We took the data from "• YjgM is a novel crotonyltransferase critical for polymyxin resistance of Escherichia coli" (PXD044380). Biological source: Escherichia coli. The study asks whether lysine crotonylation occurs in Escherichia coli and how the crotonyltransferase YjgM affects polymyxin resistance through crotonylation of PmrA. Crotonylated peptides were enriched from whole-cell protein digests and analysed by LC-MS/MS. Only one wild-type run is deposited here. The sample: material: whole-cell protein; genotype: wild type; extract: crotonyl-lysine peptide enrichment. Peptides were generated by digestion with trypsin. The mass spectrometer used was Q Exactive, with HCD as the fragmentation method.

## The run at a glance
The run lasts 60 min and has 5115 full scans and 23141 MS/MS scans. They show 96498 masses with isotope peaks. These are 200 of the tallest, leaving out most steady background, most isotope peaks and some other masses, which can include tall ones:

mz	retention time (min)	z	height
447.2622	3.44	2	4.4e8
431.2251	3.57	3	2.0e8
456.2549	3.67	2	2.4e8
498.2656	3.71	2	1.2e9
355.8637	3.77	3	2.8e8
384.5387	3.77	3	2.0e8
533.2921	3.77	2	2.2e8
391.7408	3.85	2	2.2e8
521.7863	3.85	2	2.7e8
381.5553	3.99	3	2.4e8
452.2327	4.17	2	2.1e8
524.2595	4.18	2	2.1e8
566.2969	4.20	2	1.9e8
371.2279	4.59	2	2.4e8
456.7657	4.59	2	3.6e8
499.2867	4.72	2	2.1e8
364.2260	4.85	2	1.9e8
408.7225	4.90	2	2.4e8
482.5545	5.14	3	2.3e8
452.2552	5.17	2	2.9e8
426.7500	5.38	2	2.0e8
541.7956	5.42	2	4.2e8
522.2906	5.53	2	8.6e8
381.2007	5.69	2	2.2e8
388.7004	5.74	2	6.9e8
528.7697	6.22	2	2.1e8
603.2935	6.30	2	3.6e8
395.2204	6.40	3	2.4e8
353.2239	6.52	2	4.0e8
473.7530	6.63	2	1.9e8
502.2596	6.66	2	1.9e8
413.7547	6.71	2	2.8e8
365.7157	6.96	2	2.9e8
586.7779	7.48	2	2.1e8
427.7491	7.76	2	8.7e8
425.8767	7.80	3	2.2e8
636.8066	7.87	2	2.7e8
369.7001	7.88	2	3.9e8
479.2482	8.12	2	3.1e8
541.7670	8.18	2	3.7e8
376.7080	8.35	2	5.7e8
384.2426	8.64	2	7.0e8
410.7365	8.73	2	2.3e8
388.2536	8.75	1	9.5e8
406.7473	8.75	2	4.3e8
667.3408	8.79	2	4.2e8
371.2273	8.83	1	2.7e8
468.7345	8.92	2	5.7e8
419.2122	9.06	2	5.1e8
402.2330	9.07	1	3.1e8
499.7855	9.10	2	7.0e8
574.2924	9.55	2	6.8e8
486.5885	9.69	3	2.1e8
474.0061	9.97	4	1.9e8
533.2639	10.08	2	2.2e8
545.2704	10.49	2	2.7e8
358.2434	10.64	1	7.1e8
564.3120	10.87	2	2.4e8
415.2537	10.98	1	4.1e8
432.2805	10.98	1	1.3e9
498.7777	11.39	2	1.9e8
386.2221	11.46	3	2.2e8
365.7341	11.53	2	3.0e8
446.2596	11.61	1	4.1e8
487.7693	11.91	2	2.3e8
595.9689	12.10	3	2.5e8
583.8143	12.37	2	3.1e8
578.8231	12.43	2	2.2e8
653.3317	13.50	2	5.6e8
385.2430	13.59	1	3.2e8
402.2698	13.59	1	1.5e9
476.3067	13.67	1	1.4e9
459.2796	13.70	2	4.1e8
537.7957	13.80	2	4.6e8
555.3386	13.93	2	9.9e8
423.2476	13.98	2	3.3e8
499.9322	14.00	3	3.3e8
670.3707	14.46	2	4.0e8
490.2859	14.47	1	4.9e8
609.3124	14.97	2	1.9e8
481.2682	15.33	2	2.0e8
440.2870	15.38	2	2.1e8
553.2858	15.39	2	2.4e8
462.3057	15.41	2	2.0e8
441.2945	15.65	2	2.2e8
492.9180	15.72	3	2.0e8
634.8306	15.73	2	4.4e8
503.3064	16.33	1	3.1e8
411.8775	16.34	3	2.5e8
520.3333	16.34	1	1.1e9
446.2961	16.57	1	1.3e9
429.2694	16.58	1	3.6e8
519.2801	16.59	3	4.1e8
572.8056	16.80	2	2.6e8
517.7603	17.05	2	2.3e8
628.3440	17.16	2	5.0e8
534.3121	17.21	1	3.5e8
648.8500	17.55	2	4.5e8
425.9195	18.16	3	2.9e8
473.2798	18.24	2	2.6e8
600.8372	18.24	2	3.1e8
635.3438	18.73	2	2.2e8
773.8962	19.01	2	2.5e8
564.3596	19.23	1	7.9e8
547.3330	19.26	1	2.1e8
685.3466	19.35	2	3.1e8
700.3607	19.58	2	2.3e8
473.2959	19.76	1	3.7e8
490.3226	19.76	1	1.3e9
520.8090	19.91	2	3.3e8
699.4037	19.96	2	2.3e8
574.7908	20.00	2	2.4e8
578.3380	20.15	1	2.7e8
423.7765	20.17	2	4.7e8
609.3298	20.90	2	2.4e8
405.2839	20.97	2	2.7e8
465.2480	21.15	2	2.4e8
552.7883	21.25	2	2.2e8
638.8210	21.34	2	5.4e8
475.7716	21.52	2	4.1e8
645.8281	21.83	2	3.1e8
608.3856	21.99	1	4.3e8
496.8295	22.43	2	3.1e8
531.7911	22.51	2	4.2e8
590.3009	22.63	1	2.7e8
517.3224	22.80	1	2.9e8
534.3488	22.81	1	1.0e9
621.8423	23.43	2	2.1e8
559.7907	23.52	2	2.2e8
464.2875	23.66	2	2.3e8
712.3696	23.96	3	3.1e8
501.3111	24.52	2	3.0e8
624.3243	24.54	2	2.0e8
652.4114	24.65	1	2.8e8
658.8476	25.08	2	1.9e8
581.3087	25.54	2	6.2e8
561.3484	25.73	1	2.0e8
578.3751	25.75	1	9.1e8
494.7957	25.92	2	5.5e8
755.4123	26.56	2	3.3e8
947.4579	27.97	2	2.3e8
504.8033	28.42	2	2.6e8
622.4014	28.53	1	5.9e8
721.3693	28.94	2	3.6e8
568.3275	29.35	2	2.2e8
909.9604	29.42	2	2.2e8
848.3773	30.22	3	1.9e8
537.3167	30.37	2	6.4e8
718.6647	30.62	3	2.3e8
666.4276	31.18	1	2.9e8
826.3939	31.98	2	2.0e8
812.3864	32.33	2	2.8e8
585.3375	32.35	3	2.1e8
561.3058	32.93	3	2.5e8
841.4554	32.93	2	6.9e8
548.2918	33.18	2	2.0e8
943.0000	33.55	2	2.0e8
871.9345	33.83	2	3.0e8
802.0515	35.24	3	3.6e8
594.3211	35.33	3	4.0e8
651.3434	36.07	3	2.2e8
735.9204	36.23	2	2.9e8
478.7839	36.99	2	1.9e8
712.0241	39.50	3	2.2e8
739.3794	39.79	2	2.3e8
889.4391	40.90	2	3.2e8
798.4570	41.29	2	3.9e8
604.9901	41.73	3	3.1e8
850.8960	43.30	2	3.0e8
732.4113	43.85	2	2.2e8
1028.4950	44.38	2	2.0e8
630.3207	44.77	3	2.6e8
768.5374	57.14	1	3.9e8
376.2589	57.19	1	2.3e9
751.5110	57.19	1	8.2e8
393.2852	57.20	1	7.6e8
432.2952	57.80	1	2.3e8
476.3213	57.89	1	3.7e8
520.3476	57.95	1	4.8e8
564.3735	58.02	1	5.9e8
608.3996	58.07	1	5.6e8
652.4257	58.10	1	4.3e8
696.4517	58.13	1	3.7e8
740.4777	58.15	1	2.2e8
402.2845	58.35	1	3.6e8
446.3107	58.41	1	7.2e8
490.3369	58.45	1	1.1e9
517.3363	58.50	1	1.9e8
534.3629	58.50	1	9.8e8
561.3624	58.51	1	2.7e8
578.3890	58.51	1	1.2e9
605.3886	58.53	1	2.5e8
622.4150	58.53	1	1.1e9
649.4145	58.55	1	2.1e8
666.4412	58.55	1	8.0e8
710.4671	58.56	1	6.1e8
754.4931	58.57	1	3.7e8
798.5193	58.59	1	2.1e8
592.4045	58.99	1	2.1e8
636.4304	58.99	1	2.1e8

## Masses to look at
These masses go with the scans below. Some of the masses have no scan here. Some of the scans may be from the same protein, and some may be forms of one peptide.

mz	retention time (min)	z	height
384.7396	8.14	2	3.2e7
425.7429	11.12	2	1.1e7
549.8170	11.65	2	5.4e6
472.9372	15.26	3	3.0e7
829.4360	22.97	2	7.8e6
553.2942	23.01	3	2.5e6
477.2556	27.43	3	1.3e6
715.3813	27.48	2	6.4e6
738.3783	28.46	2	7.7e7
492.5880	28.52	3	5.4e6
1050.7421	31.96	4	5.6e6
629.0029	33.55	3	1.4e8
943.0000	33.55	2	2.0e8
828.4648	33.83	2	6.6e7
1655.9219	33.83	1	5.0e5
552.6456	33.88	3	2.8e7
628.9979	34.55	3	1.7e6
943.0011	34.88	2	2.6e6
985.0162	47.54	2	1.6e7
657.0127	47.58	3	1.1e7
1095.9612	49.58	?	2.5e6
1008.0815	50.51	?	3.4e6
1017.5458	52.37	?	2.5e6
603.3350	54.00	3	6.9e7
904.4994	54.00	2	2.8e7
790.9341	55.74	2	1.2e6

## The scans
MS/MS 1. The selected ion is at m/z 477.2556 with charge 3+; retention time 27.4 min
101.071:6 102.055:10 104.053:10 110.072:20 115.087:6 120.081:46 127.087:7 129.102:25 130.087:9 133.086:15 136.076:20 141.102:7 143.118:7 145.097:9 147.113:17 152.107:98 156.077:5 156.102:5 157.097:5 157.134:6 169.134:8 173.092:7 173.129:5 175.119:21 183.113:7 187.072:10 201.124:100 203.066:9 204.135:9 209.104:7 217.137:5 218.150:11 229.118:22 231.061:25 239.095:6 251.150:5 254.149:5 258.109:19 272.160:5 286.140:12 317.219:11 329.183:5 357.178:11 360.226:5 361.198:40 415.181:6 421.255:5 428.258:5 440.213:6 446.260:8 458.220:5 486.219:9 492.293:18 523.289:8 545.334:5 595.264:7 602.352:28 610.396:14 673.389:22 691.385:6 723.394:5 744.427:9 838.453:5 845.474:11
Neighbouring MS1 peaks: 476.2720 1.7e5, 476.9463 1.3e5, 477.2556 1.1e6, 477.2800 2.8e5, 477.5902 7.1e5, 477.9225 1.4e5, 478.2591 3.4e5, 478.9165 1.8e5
Leading candidate: DIADAVTAAGVEVAK [99%]
Matched peaks: immonium E (102.055), y1-H2O (129.102), y1-NH3 (130.087), y1 (147.113), a2 (201.124), y2 (218.150), b2 (229.118), ADA internal (258.109), a3 (272.160), DAV internal (286.140), y3 (317.219), ADAV internal (357.178), b4 (415.181), y4 (446.260), b5 (486.219), y5 (545.334), y6 (602.352), y7 (673.389), y8 (744.427), y9 (845.474)

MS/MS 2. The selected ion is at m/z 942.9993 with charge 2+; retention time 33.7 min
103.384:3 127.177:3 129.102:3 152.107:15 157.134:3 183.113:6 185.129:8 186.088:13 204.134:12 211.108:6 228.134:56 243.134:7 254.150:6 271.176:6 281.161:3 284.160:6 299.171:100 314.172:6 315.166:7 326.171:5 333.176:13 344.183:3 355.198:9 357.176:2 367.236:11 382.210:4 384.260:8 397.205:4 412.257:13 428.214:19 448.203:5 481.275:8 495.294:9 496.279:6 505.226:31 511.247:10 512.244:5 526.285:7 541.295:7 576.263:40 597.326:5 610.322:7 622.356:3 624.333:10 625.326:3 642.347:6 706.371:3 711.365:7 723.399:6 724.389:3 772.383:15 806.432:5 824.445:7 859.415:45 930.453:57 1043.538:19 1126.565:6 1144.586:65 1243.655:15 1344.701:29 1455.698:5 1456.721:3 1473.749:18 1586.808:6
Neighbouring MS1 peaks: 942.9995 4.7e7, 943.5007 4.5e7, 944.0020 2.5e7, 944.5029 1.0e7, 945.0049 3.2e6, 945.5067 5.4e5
Leading candidate: INALETVTIASK(cr)AGDEGK [99%]
Matched peaks: y1-H2O (129.102), AL-CO internal (157.134), AL internal (185.129), NA internal (186.088), y2 (204.134), b2-NH3 (211.108), b2 (228.134), LE internal (243.134), a3 (271.176), b3-H2O (281.161), SK(cr) internal (284.160), b3 (299.171), ALE internal (314.172), y3-H2O (315.166), LET-H2O internal (326.171), y3 (333.176), LET internal (344.183), ASK(cr) internal (355.198), a4 (384.260), b4 (412.257), NALE internal (428.214), y4 (448.203), y5 (505.226), b5 (541.295), y6 (576.263), b6-H2O (624.333), b6 (642.347), b7-H2O (723.399), b7-NH3 (724.389), y7 (772.383), b8-H2O (824.445), y8 (859.415), y9 (930.453), y10 (1043.538), y11-H2O (1126.565), y11 (1144.586), y12 (1243.655), y13 (1344.701), y14-NH3 (1456.721), y14 (1473.749)

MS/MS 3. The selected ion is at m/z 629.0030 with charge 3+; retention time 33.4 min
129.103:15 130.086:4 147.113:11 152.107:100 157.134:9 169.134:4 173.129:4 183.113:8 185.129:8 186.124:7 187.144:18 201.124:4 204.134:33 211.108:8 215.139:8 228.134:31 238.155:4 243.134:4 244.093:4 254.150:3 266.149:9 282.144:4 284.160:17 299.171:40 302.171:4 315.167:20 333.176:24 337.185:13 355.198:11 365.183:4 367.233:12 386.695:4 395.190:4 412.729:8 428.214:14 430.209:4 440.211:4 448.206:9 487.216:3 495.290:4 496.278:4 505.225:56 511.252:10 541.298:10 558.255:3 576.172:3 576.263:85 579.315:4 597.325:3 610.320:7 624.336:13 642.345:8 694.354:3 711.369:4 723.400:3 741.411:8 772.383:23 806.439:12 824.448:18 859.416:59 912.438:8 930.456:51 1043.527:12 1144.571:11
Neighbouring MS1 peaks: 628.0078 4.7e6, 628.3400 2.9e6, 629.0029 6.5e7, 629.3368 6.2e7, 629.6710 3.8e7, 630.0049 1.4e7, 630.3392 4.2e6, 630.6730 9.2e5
Same neutral mass as scan 2, in a different charge state and at about the same time. Recurring here: scan 2's y3, y4, y5, y6, y7, y8, y9 and y10.
Leading candidate: INALETVTIASK(cr)AGDEGK [99%]
Matched peaks: y1-H2O (129.103), y1-NH3 (130.086), y1 (147.113), AL-CO internal (157.134), TV-CO internal (173.129), TV-H2O internal (183.113), AL internal (185.129), y2-H2O (186.124), TI-CO internal (187.144), TV internal (201.124), y2 (204.134), b2-NH3 (211.108), TI internal (215.139), b2 (228.134), LE internal (243.134), AGD internal (244.093), SK(cr)-H2O internal (266.149), b3-NH3 (282.144), SK(cr) internal (284.160), b3 (299.171), TVT internal (302.171), y3-H2O (315.167), y3 (333.176), ASK(cr)-H2O internal (337.185), ASK(cr) internal (355.198), y7²⁺ (386.695), NALE internal (428.214), y8²⁺ (430.209), K(cr)AGD internal (440.211), y4 (448.206), y5-H2O (487.216), y5 (505.225), b5 (541.298), y6-H2O (558.255), y6 (576.263), b6-H2O (624.336), b6 (642.345), b7-H2O (723.400), b7 (741.411), y7 (772.383), b8-H2O (824.448), y8 (859.416), y9-H2O (912.438), y9 (930.456), y10 (1043.527)

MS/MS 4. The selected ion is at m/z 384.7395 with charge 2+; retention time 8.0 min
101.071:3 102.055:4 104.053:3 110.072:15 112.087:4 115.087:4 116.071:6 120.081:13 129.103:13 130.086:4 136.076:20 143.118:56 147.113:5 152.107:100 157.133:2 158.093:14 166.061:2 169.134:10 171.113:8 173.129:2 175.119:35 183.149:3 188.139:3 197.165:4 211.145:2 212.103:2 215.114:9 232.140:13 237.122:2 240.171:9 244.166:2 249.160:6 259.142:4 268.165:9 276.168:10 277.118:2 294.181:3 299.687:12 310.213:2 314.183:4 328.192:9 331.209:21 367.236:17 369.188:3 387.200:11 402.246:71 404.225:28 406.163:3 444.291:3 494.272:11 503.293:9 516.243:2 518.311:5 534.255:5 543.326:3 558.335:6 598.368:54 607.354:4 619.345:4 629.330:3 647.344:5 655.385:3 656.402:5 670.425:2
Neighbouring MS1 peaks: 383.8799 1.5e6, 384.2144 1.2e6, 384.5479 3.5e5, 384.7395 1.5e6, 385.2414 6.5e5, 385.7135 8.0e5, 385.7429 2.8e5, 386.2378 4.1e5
Leading candidate: LPNGVLR [55%]
Matched peaks: immonium R-NH3 (112.087), y1-NH3 (158.093), y1 (175.119), a2 (183.149), b2 (211.145), y6²⁺ (328.192), y4 (444.291), y5 (558.335), y6 (655.385)

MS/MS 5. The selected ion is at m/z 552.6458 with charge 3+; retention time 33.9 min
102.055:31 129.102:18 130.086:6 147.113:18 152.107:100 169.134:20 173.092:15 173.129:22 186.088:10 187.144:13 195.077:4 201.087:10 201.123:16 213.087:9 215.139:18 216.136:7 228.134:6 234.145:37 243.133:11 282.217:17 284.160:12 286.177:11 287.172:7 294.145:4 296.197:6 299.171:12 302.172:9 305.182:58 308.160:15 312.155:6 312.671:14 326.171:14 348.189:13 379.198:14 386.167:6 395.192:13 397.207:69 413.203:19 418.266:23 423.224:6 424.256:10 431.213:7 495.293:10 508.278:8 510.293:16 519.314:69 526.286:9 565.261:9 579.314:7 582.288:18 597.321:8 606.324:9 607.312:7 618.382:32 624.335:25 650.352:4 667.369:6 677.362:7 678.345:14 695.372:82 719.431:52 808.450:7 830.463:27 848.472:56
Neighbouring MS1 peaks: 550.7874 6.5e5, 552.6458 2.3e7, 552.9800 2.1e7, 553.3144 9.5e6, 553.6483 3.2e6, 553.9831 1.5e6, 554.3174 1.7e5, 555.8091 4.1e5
Leading candidate: AEK(cr)INALETVTIASK [99%]
Matched peaks: immonium E (102.055), y1-H2O (129.102), y1-NH3 (130.086), y1 (147.113), a2 (173.092), NA internal (186.088), TI-CO internal (187.144), b2 (201.087), y4-NH3²⁺ (201.123), TI internal (215.139), y2-H2O (216.136), IN internal (228.134), y2 (234.145), LE internal (243.133), TVT-H2O internal (284.160), TIA internal (286.177), y3-H2O (287.172), INA internal (299.171), TVT internal (302.172), y3 (305.182), EK(cr)-H2O internal (308.160), b5²⁺ (312.671), EK(cr) internal (326.171), b6²⁺ (348.189), b3-H2O (379.198), b3 (397.207), y4 (418.266), K(cr)IN internal (424.256), ETVT internal (431.213), K(cr)INA internal (495.293), b4 (510.293), y5 (519.314), b5-H2O (606.324), b5-NH3 (607.312), y6 (618.382), b5 (624.335), b12-H2O²⁺ (667.369), b6-H2O (677.362), b6-NH3 (678.345), b6 (695.372), y7 (719.431), b7 (808.450), y8-H2O (830.463), y8 (848.472)

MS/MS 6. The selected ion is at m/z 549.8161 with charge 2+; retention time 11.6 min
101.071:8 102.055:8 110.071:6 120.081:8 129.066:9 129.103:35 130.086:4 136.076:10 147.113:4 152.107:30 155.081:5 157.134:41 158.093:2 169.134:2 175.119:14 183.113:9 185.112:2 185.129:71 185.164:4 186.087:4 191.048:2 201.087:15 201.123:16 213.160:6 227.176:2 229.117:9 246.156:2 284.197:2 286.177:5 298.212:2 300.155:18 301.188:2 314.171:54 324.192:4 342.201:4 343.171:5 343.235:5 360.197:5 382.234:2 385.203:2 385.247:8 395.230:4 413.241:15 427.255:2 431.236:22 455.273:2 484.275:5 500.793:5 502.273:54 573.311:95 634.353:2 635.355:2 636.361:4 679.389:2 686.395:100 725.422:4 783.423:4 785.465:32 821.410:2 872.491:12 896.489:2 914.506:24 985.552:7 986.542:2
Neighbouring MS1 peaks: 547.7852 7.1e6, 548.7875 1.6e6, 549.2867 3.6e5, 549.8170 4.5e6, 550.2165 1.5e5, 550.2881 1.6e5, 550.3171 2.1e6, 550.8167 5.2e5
Leading candidate: LAEVLAAANAR [99%]
Matched peaks: immonium E (102.055), a2 (157.134), y1-NH3 (158.093), y1 (175.119), b2 (185.129), VL-CO internal (185.164), AN internal (186.087), AE internal (201.087), EV-CO internal (201.123), VL internal (213.160), EV internal (229.117), y2 (246.156), VLA internal (284.197), a3 (286.177), AEV internal (300.155), b3 (314.171), EVL-H2O internal (324.192), EVL internal (342.201), y3-NH3 (343.171), y3 (360.197), a4 (385.247), b4-H2O (395.230), b4 (413.241), y4 (431.236), y5 (502.273), y6 (573.311), y7 (686.395), y8 (785.465), y9-H2O (896.489), y9 (914.506), y10 (985.552)

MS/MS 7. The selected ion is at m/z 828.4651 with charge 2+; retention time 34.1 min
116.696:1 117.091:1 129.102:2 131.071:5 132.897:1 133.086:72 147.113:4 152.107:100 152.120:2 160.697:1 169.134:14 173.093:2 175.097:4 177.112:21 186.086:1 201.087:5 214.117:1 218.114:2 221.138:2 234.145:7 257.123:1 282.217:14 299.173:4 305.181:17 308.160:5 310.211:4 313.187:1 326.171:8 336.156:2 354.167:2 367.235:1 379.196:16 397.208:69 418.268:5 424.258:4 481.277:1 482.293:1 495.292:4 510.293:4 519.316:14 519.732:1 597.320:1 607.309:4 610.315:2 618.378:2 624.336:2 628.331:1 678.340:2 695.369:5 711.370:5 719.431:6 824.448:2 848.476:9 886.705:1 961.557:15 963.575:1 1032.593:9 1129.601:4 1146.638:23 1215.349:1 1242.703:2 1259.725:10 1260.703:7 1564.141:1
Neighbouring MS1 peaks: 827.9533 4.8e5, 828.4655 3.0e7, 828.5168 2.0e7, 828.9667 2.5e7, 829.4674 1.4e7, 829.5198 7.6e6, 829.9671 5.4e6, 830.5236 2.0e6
The same neutral mass as scan 5, in a different charge state and at about the same time. Recurring here: that scan's y1, y2, y3, y4, y5, y6, y7 and y8.
Leading candidate: AEK(cr)INALETVTIASK [99%]
Matched peaks: y1-H2O (129.102), y1 (147.113), a2 (173.093), NA internal (186.086), b2 (201.087), y2 (234.145), K(cr)I-CO internal (282.217), INA internal (299.173), y3 (305.181), EK(cr)-H2O internal (308.160), K(cr)I internal (310.211), EK(cr) internal (326.171), b3-H2O (379.196), b3 (397.208), y4 (418.268), K(cr)IN internal (424.258), K(cr)INA internal (495.292), b4 (510.293), y5 (519.316), b5-NH3 (607.309), y6 (618.378), b5 (624.336), b6-NH3 (678.340), b6 (695.369), y7 (719.431), y8 (848.476), y9 (961.557), y10 (1032.593), y11-NH3 (1129.601), y11 (1146.638), y12-NH3 (1242.703), y12 (1259.725)

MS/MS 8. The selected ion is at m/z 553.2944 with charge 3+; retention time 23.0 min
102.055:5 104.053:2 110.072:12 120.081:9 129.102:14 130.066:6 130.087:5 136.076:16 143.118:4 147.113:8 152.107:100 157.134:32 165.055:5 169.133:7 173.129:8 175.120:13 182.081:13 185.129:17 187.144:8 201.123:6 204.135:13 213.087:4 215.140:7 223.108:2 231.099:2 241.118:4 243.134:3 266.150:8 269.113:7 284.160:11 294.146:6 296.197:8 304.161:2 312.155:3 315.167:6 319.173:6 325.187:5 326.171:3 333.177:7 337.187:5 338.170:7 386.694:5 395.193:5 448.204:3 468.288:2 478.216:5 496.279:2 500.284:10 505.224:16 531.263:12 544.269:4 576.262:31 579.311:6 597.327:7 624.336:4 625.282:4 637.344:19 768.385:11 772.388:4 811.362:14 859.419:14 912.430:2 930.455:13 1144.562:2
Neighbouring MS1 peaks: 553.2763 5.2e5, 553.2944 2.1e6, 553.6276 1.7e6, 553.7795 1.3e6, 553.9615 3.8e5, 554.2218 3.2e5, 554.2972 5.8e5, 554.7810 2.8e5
Relative to scan 2, the neutral mass is about 227.12 Da lighter. Shared peaks include scan 2's y2, y3, y4, y5, y6, y7, y8 and y9. Moved by the same mass: scan 2's b4 to 185.129 (b2 here).
Leading candidate: ALETVTIASK(cr)AGDEGK [90%]
Matched peaks: immonium E (102.055), y1-H2O (129.102), y1-NH3 (130.087), y1 (147.113), a2 (157.134), b2 (185.129), y2 (204.135), y3-H2O (315.167), K(cr)AG internal (325.187), y3 (333.177), y7²⁺ (386.694), y4 (448.204), b5-H2O (496.279), y5 (505.224), y6 (576.262), b6-H2O (597.327), y7 (772.388), y8 (859.419), y9 (930.455)

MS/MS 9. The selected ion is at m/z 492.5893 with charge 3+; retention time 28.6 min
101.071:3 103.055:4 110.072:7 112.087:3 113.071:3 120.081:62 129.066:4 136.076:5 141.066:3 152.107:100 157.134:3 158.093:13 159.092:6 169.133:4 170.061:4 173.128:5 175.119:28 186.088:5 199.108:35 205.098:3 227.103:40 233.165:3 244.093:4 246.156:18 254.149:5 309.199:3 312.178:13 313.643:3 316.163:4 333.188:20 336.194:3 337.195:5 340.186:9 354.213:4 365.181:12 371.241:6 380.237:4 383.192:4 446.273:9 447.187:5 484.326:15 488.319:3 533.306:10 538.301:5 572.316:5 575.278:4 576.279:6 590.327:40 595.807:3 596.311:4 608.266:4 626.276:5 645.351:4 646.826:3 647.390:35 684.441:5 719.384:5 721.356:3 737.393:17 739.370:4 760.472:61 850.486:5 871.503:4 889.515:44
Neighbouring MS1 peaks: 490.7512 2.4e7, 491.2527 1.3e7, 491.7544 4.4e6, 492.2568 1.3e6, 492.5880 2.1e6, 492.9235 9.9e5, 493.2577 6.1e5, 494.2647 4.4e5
Leading candidate: AGDEGK(cr)LFGSIGTR [99%]
Matched peaks: a2 (101.071), immonium R-NH3 (112.087), immonium F (120.081), b2 (129.066), y1-NH3 (158.093), y1 (175.119), b3 (244.093), b6²⁺ (313.643), y3-NH3 (316.163), y3 (333.188), EGK(cr)-H2O internal (365.181), EGK(cr) internal (383.192), y4 (446.273), y5 (533.306), y6-H2O (572.316), y6 (590.327), b6-H2O (608.266), b6 (626.276), y7-H2O (719.384), b7-H2O (721.356), y7 (737.393), b7 (739.370), y8 (850.486)

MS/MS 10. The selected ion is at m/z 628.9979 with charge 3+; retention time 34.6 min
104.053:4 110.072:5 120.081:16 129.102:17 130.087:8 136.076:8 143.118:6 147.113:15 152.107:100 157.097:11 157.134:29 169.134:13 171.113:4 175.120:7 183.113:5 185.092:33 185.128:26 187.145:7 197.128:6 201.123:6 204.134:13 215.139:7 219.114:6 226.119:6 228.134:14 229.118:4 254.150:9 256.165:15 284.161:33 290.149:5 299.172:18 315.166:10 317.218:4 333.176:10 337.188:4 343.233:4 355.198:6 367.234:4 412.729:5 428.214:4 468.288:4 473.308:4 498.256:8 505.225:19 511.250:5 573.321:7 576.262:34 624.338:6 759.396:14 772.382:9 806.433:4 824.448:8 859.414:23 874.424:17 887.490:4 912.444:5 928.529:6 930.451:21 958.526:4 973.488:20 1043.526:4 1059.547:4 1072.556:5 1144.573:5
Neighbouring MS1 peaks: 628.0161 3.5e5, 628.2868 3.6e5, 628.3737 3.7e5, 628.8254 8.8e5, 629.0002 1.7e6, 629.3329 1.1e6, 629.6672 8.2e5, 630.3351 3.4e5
Same neutral mass as scan 2, at another charge. The peaks in common include that scan's y3, y5, y6, y7, y8, y9, y10 and y11.
Leading candidate: INALETVTIASK(cr)AGDEGK [90%]
Matched peaks: y1-H2O (129.102), y1-NH3 (130.087), y1 (147.113), y2 (204.134), b2 (228.134), b3 (299.172), y3-H2O (315.166), y3 (333.176), ASK(cr)-H2O internal (337.188), ASK(cr) internal (355.198), NALE internal (428.214), y5 (505.225), y6 (576.262), b6-H2O (624.338), y7 (772.382), b8-H2O (824.448), y8 (859.414), y9-H2O (912.444), y9 (930.451), y10 (1043.526), y11 (1144.573)

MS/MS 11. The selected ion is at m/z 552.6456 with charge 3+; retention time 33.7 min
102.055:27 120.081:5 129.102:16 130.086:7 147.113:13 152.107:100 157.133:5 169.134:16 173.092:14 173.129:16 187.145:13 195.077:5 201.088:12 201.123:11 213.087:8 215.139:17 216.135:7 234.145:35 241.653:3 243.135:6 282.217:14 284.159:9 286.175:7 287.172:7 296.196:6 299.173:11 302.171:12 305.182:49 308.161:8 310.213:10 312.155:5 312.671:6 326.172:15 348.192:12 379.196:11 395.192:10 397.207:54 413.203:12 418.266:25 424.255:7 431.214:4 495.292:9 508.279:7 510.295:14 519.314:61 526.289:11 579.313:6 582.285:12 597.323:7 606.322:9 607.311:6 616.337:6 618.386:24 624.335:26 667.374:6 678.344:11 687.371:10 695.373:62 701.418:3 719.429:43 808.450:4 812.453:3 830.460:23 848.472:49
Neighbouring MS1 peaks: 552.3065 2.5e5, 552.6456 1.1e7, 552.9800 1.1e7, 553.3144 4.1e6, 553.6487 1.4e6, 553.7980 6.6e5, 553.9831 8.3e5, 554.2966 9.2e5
Same precursor as scan 5 and at about the same time. The peaks in common include that scan's y1, y2, y3, y4, y5, y6, y7 and y8.
Leading candidate: AEK(cr)INALETVTIASK [99%]
Matched peaks: immonium E (102.055), y1-H2O (129.102), y1-NH3 (130.086), y1 (147.113), a2 (173.092), TI-CO internal (187.145), b2 (201.088), y4-NH3²⁺ (201.123), TI internal (215.139), y2-H2O (216.135), y2 (234.145), LE internal (243.135), K(cr)I-CO internal (282.217), TVT-H2O internal (284.159), TIA internal (286.175), y3-H2O (287.172), INA internal (299.173), TVT internal (302.171), y3 (305.182), EK(cr)-H2O internal (308.161), K(cr)I internal (310.213), b5²⁺ (312.671), EK(cr) internal (326.172), b6²⁺ (348.192), b3-H2O (379.196), b3 (397.207), y4 (418.266), K(cr)IN internal (424.255), ETVT internal (431.214), K(cr)INA internal (495.292), b4 (510.295), y5 (519.314), b5-H2O (606.322), b5-NH3 (607.311), y6 (618.386), b5 (624.335), b12-H2O²⁺ (667.374), b6-NH3 (678.344), b6 (695.373), y7-H2O (701.418), y7 (719.429), b7 (808.450), y8-H2O (830.460), y8 (848.472)

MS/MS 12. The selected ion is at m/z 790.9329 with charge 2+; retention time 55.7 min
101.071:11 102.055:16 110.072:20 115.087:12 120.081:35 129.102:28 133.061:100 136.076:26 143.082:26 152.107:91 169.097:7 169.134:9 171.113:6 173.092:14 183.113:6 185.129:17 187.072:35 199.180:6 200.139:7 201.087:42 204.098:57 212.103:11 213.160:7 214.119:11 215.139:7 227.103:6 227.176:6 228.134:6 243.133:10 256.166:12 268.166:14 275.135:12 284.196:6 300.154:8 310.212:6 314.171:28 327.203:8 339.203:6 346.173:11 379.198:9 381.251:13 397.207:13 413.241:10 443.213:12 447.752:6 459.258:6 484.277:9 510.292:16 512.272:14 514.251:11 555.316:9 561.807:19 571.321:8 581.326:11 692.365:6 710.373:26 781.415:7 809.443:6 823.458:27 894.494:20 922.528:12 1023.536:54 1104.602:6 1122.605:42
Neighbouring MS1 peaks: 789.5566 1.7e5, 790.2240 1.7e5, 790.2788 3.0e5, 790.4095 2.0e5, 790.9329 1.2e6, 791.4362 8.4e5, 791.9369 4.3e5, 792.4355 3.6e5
Leading candidate: AELEAK(cr)LAEVLAAAN [90%]
Matched peaks: immonium E (102.055), AA-CO internal (115.087), y1 (133.061), AA internal (143.082), a2 (173.092), LA internal (185.129), y2-NH3 (187.072), b2 (201.087), y2 (204.098), VL internal (213.160), AAA internal (214.119), EL-CO internal (215.139), EL internal (243.133), LAA internal (256.166), AK(cr) internal (268.166), y3 (275.135), VLA internal (284.196), AEV internal (300.154), K(cr)L internal (310.212), b3 (314.171), LAAA internal (327.203), y4 (346.173), EAK(cr)-H2O internal (379.198), AK(cr)L internal (381.251), EAK(cr) internal (397.207), LAEV internal (413.241), b4 (443.213), b8²⁺ (447.752), y5 (459.258), LEAK(cr) internal (510.292), b9²⁺ (512.272), b5 (514.251), b10²⁺ (561.807), b6-H2O (692.365), b6 (710.373), b7 (823.458), b8 (894.494), b9 (1023.536), b10-H2O (1104.602), b10 (1122.605)

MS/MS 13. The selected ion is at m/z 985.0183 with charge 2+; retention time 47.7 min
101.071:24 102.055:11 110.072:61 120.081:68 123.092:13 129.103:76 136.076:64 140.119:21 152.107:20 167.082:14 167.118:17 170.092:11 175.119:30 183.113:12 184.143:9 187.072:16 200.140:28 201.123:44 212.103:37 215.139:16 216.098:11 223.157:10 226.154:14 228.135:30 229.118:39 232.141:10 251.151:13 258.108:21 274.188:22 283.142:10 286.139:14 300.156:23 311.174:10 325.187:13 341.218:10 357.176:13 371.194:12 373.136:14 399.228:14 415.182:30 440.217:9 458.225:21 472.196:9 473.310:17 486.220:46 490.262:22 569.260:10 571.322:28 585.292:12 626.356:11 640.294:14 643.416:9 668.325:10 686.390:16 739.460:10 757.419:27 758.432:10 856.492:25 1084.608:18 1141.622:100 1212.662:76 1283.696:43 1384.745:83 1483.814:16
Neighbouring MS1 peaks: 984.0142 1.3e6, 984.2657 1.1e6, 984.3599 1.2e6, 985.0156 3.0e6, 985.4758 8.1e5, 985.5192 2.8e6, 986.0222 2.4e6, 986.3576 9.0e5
Compared with scan 1, the neutral mass is about 539.28 Da heavier. Shared peaks include scan 1's b2, b4 and b5. Shifted by that mass: that scan's y1 to 686.390 (y5 here), y2 to 757.419 (y6 here), y3 to 856.492 (y7 here), y5 to 1084.608 (y9 here), y6 to 1141.622 (y10 here).
Leading candidate: DIADAVTAAGVEVAK(cr)SEVR [99%]
Matched peaks: immonium E (102.055), y1 (175.119), AD internal (187.072), a2 (201.123), AGV internal (228.135), b2 (229.118), ADA internal (258.108), y2 (274.188), DAV internal (286.139), b3 (300.156), ADAV internal (357.176), IADA internal (371.194), VEVA internal (399.228), b4 (415.182), a5 (458.225), b5 (486.220), y4 (490.262), b6 (585.292), b7-H2O (668.325), y5 (686.390), y6 (757.419), y7 (856.492), y9 (1084.608), y10 (1141.622), y11 (1212.662), y12 (1283.696), y13 (1384.745), y14 (1483.814)

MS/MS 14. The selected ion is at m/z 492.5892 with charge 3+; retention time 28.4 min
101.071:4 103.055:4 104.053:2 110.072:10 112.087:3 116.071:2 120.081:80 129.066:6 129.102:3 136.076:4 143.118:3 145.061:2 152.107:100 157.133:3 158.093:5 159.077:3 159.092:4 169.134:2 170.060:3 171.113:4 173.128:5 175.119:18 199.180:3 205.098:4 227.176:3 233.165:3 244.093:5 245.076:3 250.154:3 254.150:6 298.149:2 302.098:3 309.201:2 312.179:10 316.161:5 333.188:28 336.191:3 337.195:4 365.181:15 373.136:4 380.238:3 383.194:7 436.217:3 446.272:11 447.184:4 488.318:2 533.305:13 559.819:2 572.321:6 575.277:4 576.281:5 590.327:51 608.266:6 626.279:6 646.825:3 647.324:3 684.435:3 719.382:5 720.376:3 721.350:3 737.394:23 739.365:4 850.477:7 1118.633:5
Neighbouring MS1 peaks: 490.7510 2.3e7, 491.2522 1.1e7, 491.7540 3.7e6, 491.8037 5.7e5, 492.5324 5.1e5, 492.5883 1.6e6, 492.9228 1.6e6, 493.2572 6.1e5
Same precursor as scan 9 and at about the same time. Shared peaks include scan 9's b7, y1, y3, y4, y5, y6, y7 and y8.
Leading candidate: AGDEGK(cr)LFGSIGTR [99%]
Matched peaks: a2 (101.071), immonium R-NH3 (112.087), immonium F (120.081), b2 (129.066), IG-CO internal (143.118), GS internal (145.061), y1-NH3 (158.093), GT internal (159.077), IG internal (171.113), y1 (175.119), FG internal (205.098), b3 (244.093), DE internal (245.076), GK(cr) internal (254.150), GDE internal (302.098), y3-NH3 (316.161), y3 (333.188), EGK(cr)-H2O internal (365.181), b4 (373.136), EGK(cr) internal (383.194), y4 (446.272), y5 (533.305), y6-H2O (572.321), y6 (590.327), b6-H2O (608.266), b6 (626.279), y7-H2O (719.382), b7-H2O (721.350), y7 (737.394), b7 (739.365), y8 (850.477)

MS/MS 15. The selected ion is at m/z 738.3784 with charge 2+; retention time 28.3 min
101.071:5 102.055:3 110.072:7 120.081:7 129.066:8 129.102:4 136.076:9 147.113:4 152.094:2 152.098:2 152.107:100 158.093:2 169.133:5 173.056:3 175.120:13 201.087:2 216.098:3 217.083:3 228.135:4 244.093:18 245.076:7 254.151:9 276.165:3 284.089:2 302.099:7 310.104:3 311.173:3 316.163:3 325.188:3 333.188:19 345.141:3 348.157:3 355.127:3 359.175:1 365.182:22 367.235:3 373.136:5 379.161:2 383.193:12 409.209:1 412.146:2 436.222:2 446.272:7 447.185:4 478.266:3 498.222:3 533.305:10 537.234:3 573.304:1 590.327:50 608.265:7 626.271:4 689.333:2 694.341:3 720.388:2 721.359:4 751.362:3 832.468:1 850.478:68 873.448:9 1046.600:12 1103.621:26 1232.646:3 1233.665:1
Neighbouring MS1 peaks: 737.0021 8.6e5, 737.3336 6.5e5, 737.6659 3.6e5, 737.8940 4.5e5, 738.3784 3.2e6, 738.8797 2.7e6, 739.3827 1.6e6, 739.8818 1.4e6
Same neutral mass as scan 14, in a different charge state and at about the same time. Shared peaks include that scan's b3, b4, y1, y3, y4, y5, y6 and y8.
Leading candidate: AGDEGK(cr)LFGSIGTR [99%]
Matched peaks: a2 (101.071), immonium E (102.055), immonium F (120.081), b2 (129.066), y1-NH3 (158.093), GD internal (173.056), y1 (175.120), a3 (216.098), DE-CO internal (217.083), b3 (244.093), DE internal (245.076), GK(cr) internal (254.151), y2 (276.165), GDE-H2O internal (284.089), GDE internal (302.099), y3-NH3 (316.163), y3 (333.188), a4 (345.141), b4-H2O (355.127), EGK(cr)-H2O internal (365.182), GK(cr)L internal (367.235), b4 (373.136), EGK(cr) internal (383.193), b5-H2O (412.146), y4 (446.272), DEGK(cr) internal (498.222), y5 (533.305), y6-NH3 (573.304), y6 (590.327), b6-H2O (608.265), y13-NH3²⁺ (694.341), b7-H2O (721.359), y8-H2O (832.468), y8 (850.478), y9 (1046.600), y10 (1103.621)

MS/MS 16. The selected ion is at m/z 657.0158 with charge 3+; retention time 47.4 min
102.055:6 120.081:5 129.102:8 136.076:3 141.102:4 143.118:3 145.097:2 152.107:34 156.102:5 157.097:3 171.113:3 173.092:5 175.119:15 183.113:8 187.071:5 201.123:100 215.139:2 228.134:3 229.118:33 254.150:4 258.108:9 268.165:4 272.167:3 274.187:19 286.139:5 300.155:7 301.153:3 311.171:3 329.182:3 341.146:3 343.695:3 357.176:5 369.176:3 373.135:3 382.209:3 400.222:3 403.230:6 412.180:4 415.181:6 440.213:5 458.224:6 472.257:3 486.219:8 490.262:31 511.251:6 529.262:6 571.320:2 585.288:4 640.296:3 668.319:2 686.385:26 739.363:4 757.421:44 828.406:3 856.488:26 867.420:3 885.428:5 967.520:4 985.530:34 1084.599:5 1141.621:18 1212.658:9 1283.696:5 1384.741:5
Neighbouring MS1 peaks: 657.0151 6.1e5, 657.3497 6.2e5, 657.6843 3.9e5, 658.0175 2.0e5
Same neutral mass as scan 13, at another charge and at about the same time. Shared peaks include scan 13's y5, y6, y7, y9, y10, y11, y12 and y13.
Leading candidate: DIADAVTAAGVEVAK(cr)SEVR [99%]
Matched peaks: immonium E (102.055), GV-CO internal (129.102), AV-CO internal (143.118), TA-CO internal (145.097), GV internal (157.097), AV internal (171.113), TA internal (173.092), y1 (175.119), AD internal (187.071), a2 (201.123), AGV internal (228.134), b2 (229.118), ADA internal (258.108), AK(cr) internal (268.165), y2 (274.187), DAV internal (286.139), b3 (300.155), TAAG internal (301.153), y5²⁺ (343.695), ADAV internal (357.176), y3 (403.230), b4 (415.181), a5 (458.224), b5 (486.219), y4 (490.262), y10²⁺ (571.320), b6 (585.288), b7-H2O (668.319), y5 (686.385), b8-H2O (739.363), y6 (757.421), b9 (828.406), y7 (856.488), b10-H2O (867.420), b10 (885.428), y8-H2O (967.520), y8 (985.530), y9 (1084.599), y10 (1141.621), y11 (1212.658), y12 (1283.696), y13 (1384.741)

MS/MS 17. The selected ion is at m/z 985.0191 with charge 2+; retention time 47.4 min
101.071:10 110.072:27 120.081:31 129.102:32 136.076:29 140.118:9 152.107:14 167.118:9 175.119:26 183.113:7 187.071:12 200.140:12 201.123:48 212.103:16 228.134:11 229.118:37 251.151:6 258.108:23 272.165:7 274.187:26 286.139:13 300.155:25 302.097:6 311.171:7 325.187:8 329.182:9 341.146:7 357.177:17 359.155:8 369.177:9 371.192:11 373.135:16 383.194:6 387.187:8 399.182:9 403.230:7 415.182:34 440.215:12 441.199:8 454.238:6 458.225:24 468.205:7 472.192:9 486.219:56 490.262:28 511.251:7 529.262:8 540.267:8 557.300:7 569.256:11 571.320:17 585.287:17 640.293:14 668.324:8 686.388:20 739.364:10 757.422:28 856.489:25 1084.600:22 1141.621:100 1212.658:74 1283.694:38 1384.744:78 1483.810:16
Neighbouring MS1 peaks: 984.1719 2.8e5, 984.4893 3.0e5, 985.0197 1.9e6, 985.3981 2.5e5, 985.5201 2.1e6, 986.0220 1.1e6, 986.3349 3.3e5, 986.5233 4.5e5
The same precursor as scan 13 and at about the same time. Shared peaks include that scan's y6, y7, y9, y10, y11, y12, y13 and y14.
Leading candidate: DIADAVTAAGVEVAK(cr)SEVR [99%]
Matched peaks: y1 (175.119), AD internal (187.071), a2 (201.123), AGV internal (228.134), b2 (229.118), ADA internal (258.108), y2 (274.187), DAV internal (286.139), b3 (300.155), ADAV internal (357.177), IADA internal (371.192), a4 (387.187), y3 (403.230), b4 (415.182), a5 (458.225), b5-H2O (468.205), b5 (486.219), y4 (490.262), y10²⁺ (571.320), b6 (585.287), b7-H2O (668.324), y5 (686.388), b8-H2O (739.364), y6 (757.422), y7 (856.489), y9 (1084.600), y10 (1141.621), y11 (1212.658), y12 (1283.694), y13 (1384.744), y14 (1483.810)

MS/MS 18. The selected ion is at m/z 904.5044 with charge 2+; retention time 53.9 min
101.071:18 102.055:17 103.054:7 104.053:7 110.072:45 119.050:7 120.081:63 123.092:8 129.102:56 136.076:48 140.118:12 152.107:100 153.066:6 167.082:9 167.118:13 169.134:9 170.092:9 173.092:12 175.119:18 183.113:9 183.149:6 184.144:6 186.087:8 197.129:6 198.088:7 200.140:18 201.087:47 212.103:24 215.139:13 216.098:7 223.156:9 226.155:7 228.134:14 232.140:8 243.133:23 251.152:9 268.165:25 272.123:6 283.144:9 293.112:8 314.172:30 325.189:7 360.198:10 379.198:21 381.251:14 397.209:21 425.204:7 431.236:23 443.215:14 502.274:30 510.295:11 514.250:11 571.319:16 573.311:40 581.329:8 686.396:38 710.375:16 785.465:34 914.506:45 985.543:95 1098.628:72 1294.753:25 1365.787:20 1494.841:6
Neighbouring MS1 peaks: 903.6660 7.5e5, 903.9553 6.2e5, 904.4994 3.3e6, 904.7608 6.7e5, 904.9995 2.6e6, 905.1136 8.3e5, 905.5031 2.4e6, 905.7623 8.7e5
Relative to scan 12, this peptide measures about 227.14 Da heavier. Recurring here: scan 12's b2, b3, b4, b5 and b6. Shifted by that mass: scan 12's y1 to 360.198 (y3 here), y2 to 431.236 (y4 here), y3 to 502.274 (y5 here), y4 to 573.311 (y6 here), y5 to 686.396 (y7 here).
Leading candidate: AELEAK(cr)LAEVLAAANAR [90%]
Matched peaks: immonium E (102.055), a2 (173.092), y1 (175.119), AN internal (186.087), b2 (201.087), EL-CO internal (215.139), EL internal (243.133), AK(cr) internal (268.165), b3 (314.172), y3 (360.198), EAK(cr)-H2O internal (379.198), AK(cr)L internal (381.251), EAK(cr) internal (397.209), b4-H2O (425.204), y4 (431.236), b4 (443.215), y5 (502.274), LEAK(cr) internal (510.295), b5 (514.250), y6 (573.311), y7 (686.396), b6 (710.375), y8 (785.465), y9 (914.506), y10 (985.543), y11 (1098.628), y12 (1294.753), y13 (1365.787), y14 (1494.841)

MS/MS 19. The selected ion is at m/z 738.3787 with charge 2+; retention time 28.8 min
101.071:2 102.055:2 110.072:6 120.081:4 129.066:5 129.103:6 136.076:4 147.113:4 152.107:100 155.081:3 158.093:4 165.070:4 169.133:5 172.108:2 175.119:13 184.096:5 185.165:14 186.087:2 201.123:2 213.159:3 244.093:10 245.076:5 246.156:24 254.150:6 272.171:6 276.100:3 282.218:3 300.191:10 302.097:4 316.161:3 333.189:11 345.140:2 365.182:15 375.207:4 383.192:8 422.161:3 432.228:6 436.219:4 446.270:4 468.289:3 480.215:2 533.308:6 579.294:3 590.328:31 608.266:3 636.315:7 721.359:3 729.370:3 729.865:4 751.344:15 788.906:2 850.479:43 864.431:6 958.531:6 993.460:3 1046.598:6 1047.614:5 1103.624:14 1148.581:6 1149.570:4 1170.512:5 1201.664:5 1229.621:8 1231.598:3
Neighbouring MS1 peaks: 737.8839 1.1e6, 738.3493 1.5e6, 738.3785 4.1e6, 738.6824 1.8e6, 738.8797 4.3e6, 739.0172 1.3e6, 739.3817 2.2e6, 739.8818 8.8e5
The same precursor as scan 15. The peaks in common include that scan's y1, y3, y4, y5, y6, y8, y9 and y10.
Leading candidate: AGDEGK(cr)LFGSIGTR [99%]
Matched peaks: a2 (101.071), immonium E (102.055), immonium F (120.081), b2 (129.066), y1-NH3 (158.093), y1 (175.119), b3 (244.093), GDE internal (302.097), y3-NH3 (316.161), y3 (333.189), EGK(cr)-H2O internal (365.182), EGK(cr) internal (383.192), y4 (446.270), y5 (533.308), y6 (590.328), b6-H2O (608.266), b7-H2O (721.359), parent-H2O²⁺ (729.370), parent-NH3²⁺ (729.865), y8 (850.479), y9 (1046.598), y10 (1103.624)

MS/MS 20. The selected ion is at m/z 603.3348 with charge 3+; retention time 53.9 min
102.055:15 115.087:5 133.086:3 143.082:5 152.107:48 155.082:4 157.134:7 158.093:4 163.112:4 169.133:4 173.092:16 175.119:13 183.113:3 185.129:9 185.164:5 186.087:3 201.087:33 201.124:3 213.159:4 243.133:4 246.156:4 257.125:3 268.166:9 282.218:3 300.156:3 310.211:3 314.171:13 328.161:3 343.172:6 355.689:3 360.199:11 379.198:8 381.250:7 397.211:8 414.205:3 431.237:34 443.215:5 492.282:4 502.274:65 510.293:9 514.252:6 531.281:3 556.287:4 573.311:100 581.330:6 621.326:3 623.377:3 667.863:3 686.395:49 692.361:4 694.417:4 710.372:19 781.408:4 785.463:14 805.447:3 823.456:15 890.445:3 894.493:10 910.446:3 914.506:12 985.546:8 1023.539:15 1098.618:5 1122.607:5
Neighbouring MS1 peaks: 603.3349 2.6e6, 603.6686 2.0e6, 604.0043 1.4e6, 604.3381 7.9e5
Same neutral mass as scan 18, at another charge and at about the same time. The peaks in common include that scan's y4, y5, y6, y7, y8, y9, y10 and y11.
Leading candidate: AELEAK(cr)LAEVLAAANAR [99%]
Matched peaks: immonium E (102.055), AA-CO internal (115.087), AA internal (143.082), LA-CO internal (157.134), y1-NH3 (158.093), a2 (173.092), y1 (175.119), LA internal (185.129), VL-CO internal (185.164), AN internal (186.087), b2 (201.087), VL internal (213.159), EL internal (243.133), y2 (246.156), AAN internal (257.125), AK(cr) internal (268.166), K(cr)L-CO internal (282.218), AEV internal (300.156), K(cr)L internal (310.211), b3 (314.171), AAAN internal (328.161), y3-NH3 (343.172), b6²⁺ (355.689), y3 (360.199), EAK(cr)-H2O internal (379.198), AK(cr)L internal (381.250), EAK(cr) internal (397.211), y4-NH3 (414.205), y4 (431.237), b4 (443.215), y5 (502.274), LEAK(cr) internal (510.293), b5 (514.252), y6-NH3 (556.287), y6 (573.311), y7 (686.395), b6-H2O (692.361), b6 (710.372), y8 (785.463), b7-H2O (805.447), b7 (823.456), b8 (894.493), y9 (914.506), y10 (985.546), b9 (1023.539), y11 (1098.618), b10 (1122.607)

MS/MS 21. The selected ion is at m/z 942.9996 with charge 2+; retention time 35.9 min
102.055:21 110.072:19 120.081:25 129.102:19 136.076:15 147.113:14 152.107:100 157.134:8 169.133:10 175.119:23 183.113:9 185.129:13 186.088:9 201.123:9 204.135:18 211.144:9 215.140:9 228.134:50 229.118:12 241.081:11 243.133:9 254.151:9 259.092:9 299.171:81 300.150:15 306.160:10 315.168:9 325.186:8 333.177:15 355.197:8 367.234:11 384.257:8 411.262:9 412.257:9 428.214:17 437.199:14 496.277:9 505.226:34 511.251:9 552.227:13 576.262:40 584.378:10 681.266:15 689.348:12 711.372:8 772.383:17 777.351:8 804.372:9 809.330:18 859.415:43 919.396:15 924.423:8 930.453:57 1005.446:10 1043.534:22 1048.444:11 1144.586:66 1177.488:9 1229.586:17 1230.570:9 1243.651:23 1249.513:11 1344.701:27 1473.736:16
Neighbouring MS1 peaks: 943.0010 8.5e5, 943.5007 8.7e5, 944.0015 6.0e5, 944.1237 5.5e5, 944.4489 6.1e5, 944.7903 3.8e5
The same precursor as scan 2, but 2 min later. Shared peaks include scan 2's y7, y8, y9, y10, y11, y12, y13 and y14.
Leading candidate: INALETVTIASK(cr)AGDEGK [99%]
Matched peaks: immonium E (102.055), y1-H2O (129.102), y1 (147.113), AL-CO internal (157.134), TV-H2O internal (183.113), AL internal (185.129), NA internal (186.088), TV internal (201.123), y2 (204.135), TI internal (215.140), b2 (228.134), LE internal (243.133), b3 (299.171), y3-H2O (315.168), K(cr)AG internal (325.186), y3 (333.177), ASK(cr) internal (355.197), b4 (412.257), NALE internal (428.214), y5 (505.226), y6 (576.262), y7 (772.383), y8 (859.415), y9 (930.453), y10 (1043.534), y11 (1144.586), y12 (1243.651), y13 (1344.701), y14 (1473.736)

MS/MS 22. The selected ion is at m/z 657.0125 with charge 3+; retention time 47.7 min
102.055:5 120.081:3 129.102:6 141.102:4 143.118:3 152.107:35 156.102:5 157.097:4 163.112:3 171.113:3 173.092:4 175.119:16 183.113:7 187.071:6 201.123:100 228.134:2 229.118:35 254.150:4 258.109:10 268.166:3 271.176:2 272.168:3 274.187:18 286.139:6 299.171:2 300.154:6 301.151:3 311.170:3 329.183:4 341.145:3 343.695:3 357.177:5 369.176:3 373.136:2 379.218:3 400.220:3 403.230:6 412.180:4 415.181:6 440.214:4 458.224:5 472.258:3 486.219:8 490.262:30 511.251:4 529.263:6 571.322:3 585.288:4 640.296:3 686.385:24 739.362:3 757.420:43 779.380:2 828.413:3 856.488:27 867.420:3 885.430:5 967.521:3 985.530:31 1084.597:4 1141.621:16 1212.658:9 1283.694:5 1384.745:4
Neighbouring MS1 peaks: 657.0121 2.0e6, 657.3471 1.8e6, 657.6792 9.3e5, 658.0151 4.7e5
The same neutral mass as scan 13, in a different charge state and at about the same time. Recurring here: that scan's y5, y6, y7, y9, y10, y11, y12 and y13.
Leading candidate: DIADAVTAAGVEVAK(cr)SEVR [99%]
Matched peaks: immonium E (102.055), GV-CO internal (129.102), AV-CO internal (143.118), GV internal (157.097), AV internal (171.113), TA internal (173.092), y1 (175.119), AD internal (187.071), a2 (201.123), AGV internal (228.134), b2 (229.118), ADA internal (258.109), AK(cr) internal (268.166), y2 (274.187), DAV internal (286.139), AAGV internal (299.171), b3 (300.154), TAAG internal (301.151), y5²⁺ (343.695), ADAV internal (357.177), y6²⁺ (379.218), y3 (403.230), b4 (415.181), a5 (458.224), b5 (486.219), y4 (490.262), b6 (585.288), y5 (686.385), b8-H2O (739.362), y6 (757.420), b9 (828.413), y7 (856.488), b10-H2O (867.420), b10 (885.430), y8-H2O (967.521), y8 (985.530), y9 (1084.597), y10 (1141.621), y11 (1212.658), y12 (1283.694), y13 (1384.745)

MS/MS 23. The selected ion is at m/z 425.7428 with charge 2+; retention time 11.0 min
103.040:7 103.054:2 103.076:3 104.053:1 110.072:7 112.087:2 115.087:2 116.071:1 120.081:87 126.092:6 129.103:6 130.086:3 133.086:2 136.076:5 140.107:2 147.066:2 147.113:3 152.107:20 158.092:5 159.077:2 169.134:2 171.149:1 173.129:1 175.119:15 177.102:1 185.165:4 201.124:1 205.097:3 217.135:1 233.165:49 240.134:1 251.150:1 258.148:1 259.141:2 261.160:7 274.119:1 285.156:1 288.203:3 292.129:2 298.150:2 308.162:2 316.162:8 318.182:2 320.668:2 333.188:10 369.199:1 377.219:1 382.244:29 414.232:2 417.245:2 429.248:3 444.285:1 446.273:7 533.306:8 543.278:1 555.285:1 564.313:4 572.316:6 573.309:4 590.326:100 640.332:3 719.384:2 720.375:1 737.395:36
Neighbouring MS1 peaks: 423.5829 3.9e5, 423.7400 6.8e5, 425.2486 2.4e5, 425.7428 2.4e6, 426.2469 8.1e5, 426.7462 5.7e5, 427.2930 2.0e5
Compared with scan 15, this peptide measures about 625.27 Da lighter. The peaks in common include scan 15's y1, y3, y4, y5 and y6.
Leading candidate: LFGSIGTR [99%]
Matched peaks: immonium R-NH3 (112.087), immonium F (120.081), y1-NH3 (158.092), GT internal (159.077), SI-CO internal (173.129), y1 (175.119), FG-CO internal (177.102), SI internal (201.124), FG internal (205.097), a2 (233.165), y5-H2O²⁺ (258.148), y2-NH3 (259.141), b2 (261.160), FGS-H2O internal (274.119), FGS internal (292.129), y3-NH3 (316.162), b3 (318.182), y3 (333.188), y7²⁺ (369.199), y4-NH3 (429.248), y4 (446.273), y5 (533.306), y6-H2O (572.316), y6 (590.326), y7-H2O (719.384), y7-NH3 (720.375), y7 (737.395)

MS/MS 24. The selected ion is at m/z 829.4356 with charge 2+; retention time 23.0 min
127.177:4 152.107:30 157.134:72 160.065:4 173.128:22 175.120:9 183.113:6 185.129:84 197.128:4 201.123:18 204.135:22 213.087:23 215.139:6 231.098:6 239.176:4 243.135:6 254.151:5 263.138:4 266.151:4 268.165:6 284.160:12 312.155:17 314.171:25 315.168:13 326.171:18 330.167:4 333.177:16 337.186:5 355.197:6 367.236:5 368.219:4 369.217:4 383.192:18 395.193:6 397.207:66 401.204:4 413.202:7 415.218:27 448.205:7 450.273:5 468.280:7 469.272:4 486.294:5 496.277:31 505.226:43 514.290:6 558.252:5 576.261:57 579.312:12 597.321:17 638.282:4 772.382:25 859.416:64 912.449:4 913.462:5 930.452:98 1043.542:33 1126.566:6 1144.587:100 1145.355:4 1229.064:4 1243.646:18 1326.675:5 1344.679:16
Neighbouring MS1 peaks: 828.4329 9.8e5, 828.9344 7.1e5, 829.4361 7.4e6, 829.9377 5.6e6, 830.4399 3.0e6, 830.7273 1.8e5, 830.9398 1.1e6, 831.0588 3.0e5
Same neutral mass as scan 8, at another charge and at about the same time. The peaks in common include that scan's y2, y3, y4, y5, y6, y7, y8 and y9.
Leading candidate: ALETVTIASK(cr)AGDEGK [90%]
Matched peaks: a2 (157.134), TV-CO internal (173.128), TV-H2O internal (183.113), b2 (185.129), TI-H2O internal (197.128), TV internal (201.123), y2 (204.135), ET-H2O internal (213.087), TI internal (215.139), ET internal (231.098), LE internal (243.135), SK(cr)-H2O internal (266.151), K(cr)A internal (268.165), SK(cr) internal (284.160), ETV-H2O internal (312.155), b3 (314.171), y3-H2O (315.168), ETV internal (330.167), y3 (333.177), ASK(cr)-H2O internal (337.186), ASK(cr) internal (355.197), b4-H2O (397.207), b4 (415.218), y4 (448.205), IASK(cr) internal (468.280), a5 (486.294), b5-H2O (496.277), y5 (505.226), b5 (514.290), y6-H2O (558.252), y6 (576.261), b6-H2O (597.321), y7 (772.382), y8 (859.416), y9-H2O (912.449), y9 (930.452), y10 (1043.542), y11-H2O (1126.566), y11 (1144.587), y12 (1243.646)

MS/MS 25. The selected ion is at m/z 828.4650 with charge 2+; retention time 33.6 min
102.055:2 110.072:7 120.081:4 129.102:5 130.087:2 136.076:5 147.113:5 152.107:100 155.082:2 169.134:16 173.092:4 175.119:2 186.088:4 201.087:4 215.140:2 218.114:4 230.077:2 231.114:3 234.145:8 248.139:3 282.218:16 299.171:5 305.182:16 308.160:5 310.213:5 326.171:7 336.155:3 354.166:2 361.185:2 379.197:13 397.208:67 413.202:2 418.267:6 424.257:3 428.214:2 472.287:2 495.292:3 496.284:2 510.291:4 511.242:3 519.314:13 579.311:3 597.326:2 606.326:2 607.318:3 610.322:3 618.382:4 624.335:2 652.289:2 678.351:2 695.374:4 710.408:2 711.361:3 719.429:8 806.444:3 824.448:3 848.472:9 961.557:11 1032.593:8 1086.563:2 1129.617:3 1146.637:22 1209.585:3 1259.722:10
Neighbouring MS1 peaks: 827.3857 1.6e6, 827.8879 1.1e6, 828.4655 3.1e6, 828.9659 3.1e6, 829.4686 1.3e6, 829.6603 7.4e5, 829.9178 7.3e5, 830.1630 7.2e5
Same neutral mass as scan 5, in a different charge state and at about the same time. Shared peaks include scan 5's y1, y2, y3, y4, y5, y6, y7 and y8.
Leading candidate: AEK(cr)INALETVTIASK [99%]
Matched peaks: immonium E (102.055), y1-H2O (129.102), y1-NH3 (130.087), y1 (147.113), a2 (173.092), NA internal (186.088), b2 (201.087), TI internal (215.140), y2 (234.145), K(cr)I-CO internal (282.218), INA internal (299.171), y3 (305.182), EK(cr)-H2O internal (308.160), K(cr)I internal (310.213), EK(cr) internal (326.171), b3-H2O (379.197), b3 (397.208), y4 (418.267), K(cr)IN internal (424.257), NALE internal (428.214), K(cr)INA internal (495.292), b4 (510.291), y5 (519.314), b5-H2O (606.326), y6 (618.382), b5 (624.335), b6-NH3 (678.351), b6 (695.374), y7 (719.429), y8 (848.472), y9 (961.557), y10 (1032.593), y11-NH3 (1129.617), y11 (1146.637), y12 (1259.722)

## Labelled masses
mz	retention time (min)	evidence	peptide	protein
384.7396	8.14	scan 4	LPNGVLR (uncertain)	rplI, if the peptide is right
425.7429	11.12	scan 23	LFGSIGTR	rplI
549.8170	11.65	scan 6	LAEVLAAANAR	rplI
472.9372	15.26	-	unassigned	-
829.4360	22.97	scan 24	ALETVTIASK(cr)AGDEGK	rplI
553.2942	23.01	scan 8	ALETVTIASK(cr)AGDEGK	rplI
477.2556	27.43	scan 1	DIADAVTAAGVEVAK	rplI
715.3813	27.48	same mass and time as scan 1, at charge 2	DIADAVTAAGVEVAK	rplI
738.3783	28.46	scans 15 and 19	AGDEGK(cr)LFGSIGTR	rplI
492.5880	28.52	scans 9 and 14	AGDEGK(cr)LFGSIGTR	rplI
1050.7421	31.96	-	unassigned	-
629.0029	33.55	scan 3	INALETVTIASK(cr)AGDEGK	rplI
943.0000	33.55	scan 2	INALETVTIASK(cr)AGDEGK	rplI
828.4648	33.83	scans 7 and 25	AEK(cr)INALETVTIASK	rplI
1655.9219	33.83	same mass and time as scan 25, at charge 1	AEK(cr)INALETVTIASK	rplI
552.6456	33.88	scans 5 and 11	AEK(cr)INALETVTIASK	rplI
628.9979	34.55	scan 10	INALETVTIASK(cr)AGDEGK	rplI
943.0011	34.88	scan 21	INALETVTIASK(cr)AGDEGK	rplI
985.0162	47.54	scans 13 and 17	DIADAVTAAGVEVAK(cr)SEVR	rplI
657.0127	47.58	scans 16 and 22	DIADAVTAAGVEVAK(cr)SEVR	rplI
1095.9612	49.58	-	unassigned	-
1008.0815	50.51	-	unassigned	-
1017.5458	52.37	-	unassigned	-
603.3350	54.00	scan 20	AELEAK(cr)LAEVLAAANAR	rplI
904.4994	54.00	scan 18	AELEAK(cr)LAEVLAAANAR	rplI
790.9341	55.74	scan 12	AELEAK(cr)LAEVLAAAN	rplI

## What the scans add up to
- Scans 1, 2, 3, 5, 6, 7, 8, 9, 10, 11, 12, 13, 14, 15, 16, 17, 18, 19, 20, 21, 22, 23, 24 and 25: 10 peptides of Large ribosomal subunit protein bL9 (rplI, P0A7R3). These scans cover residues 52-116 of its 149 residues. Scan 4 may belong here too.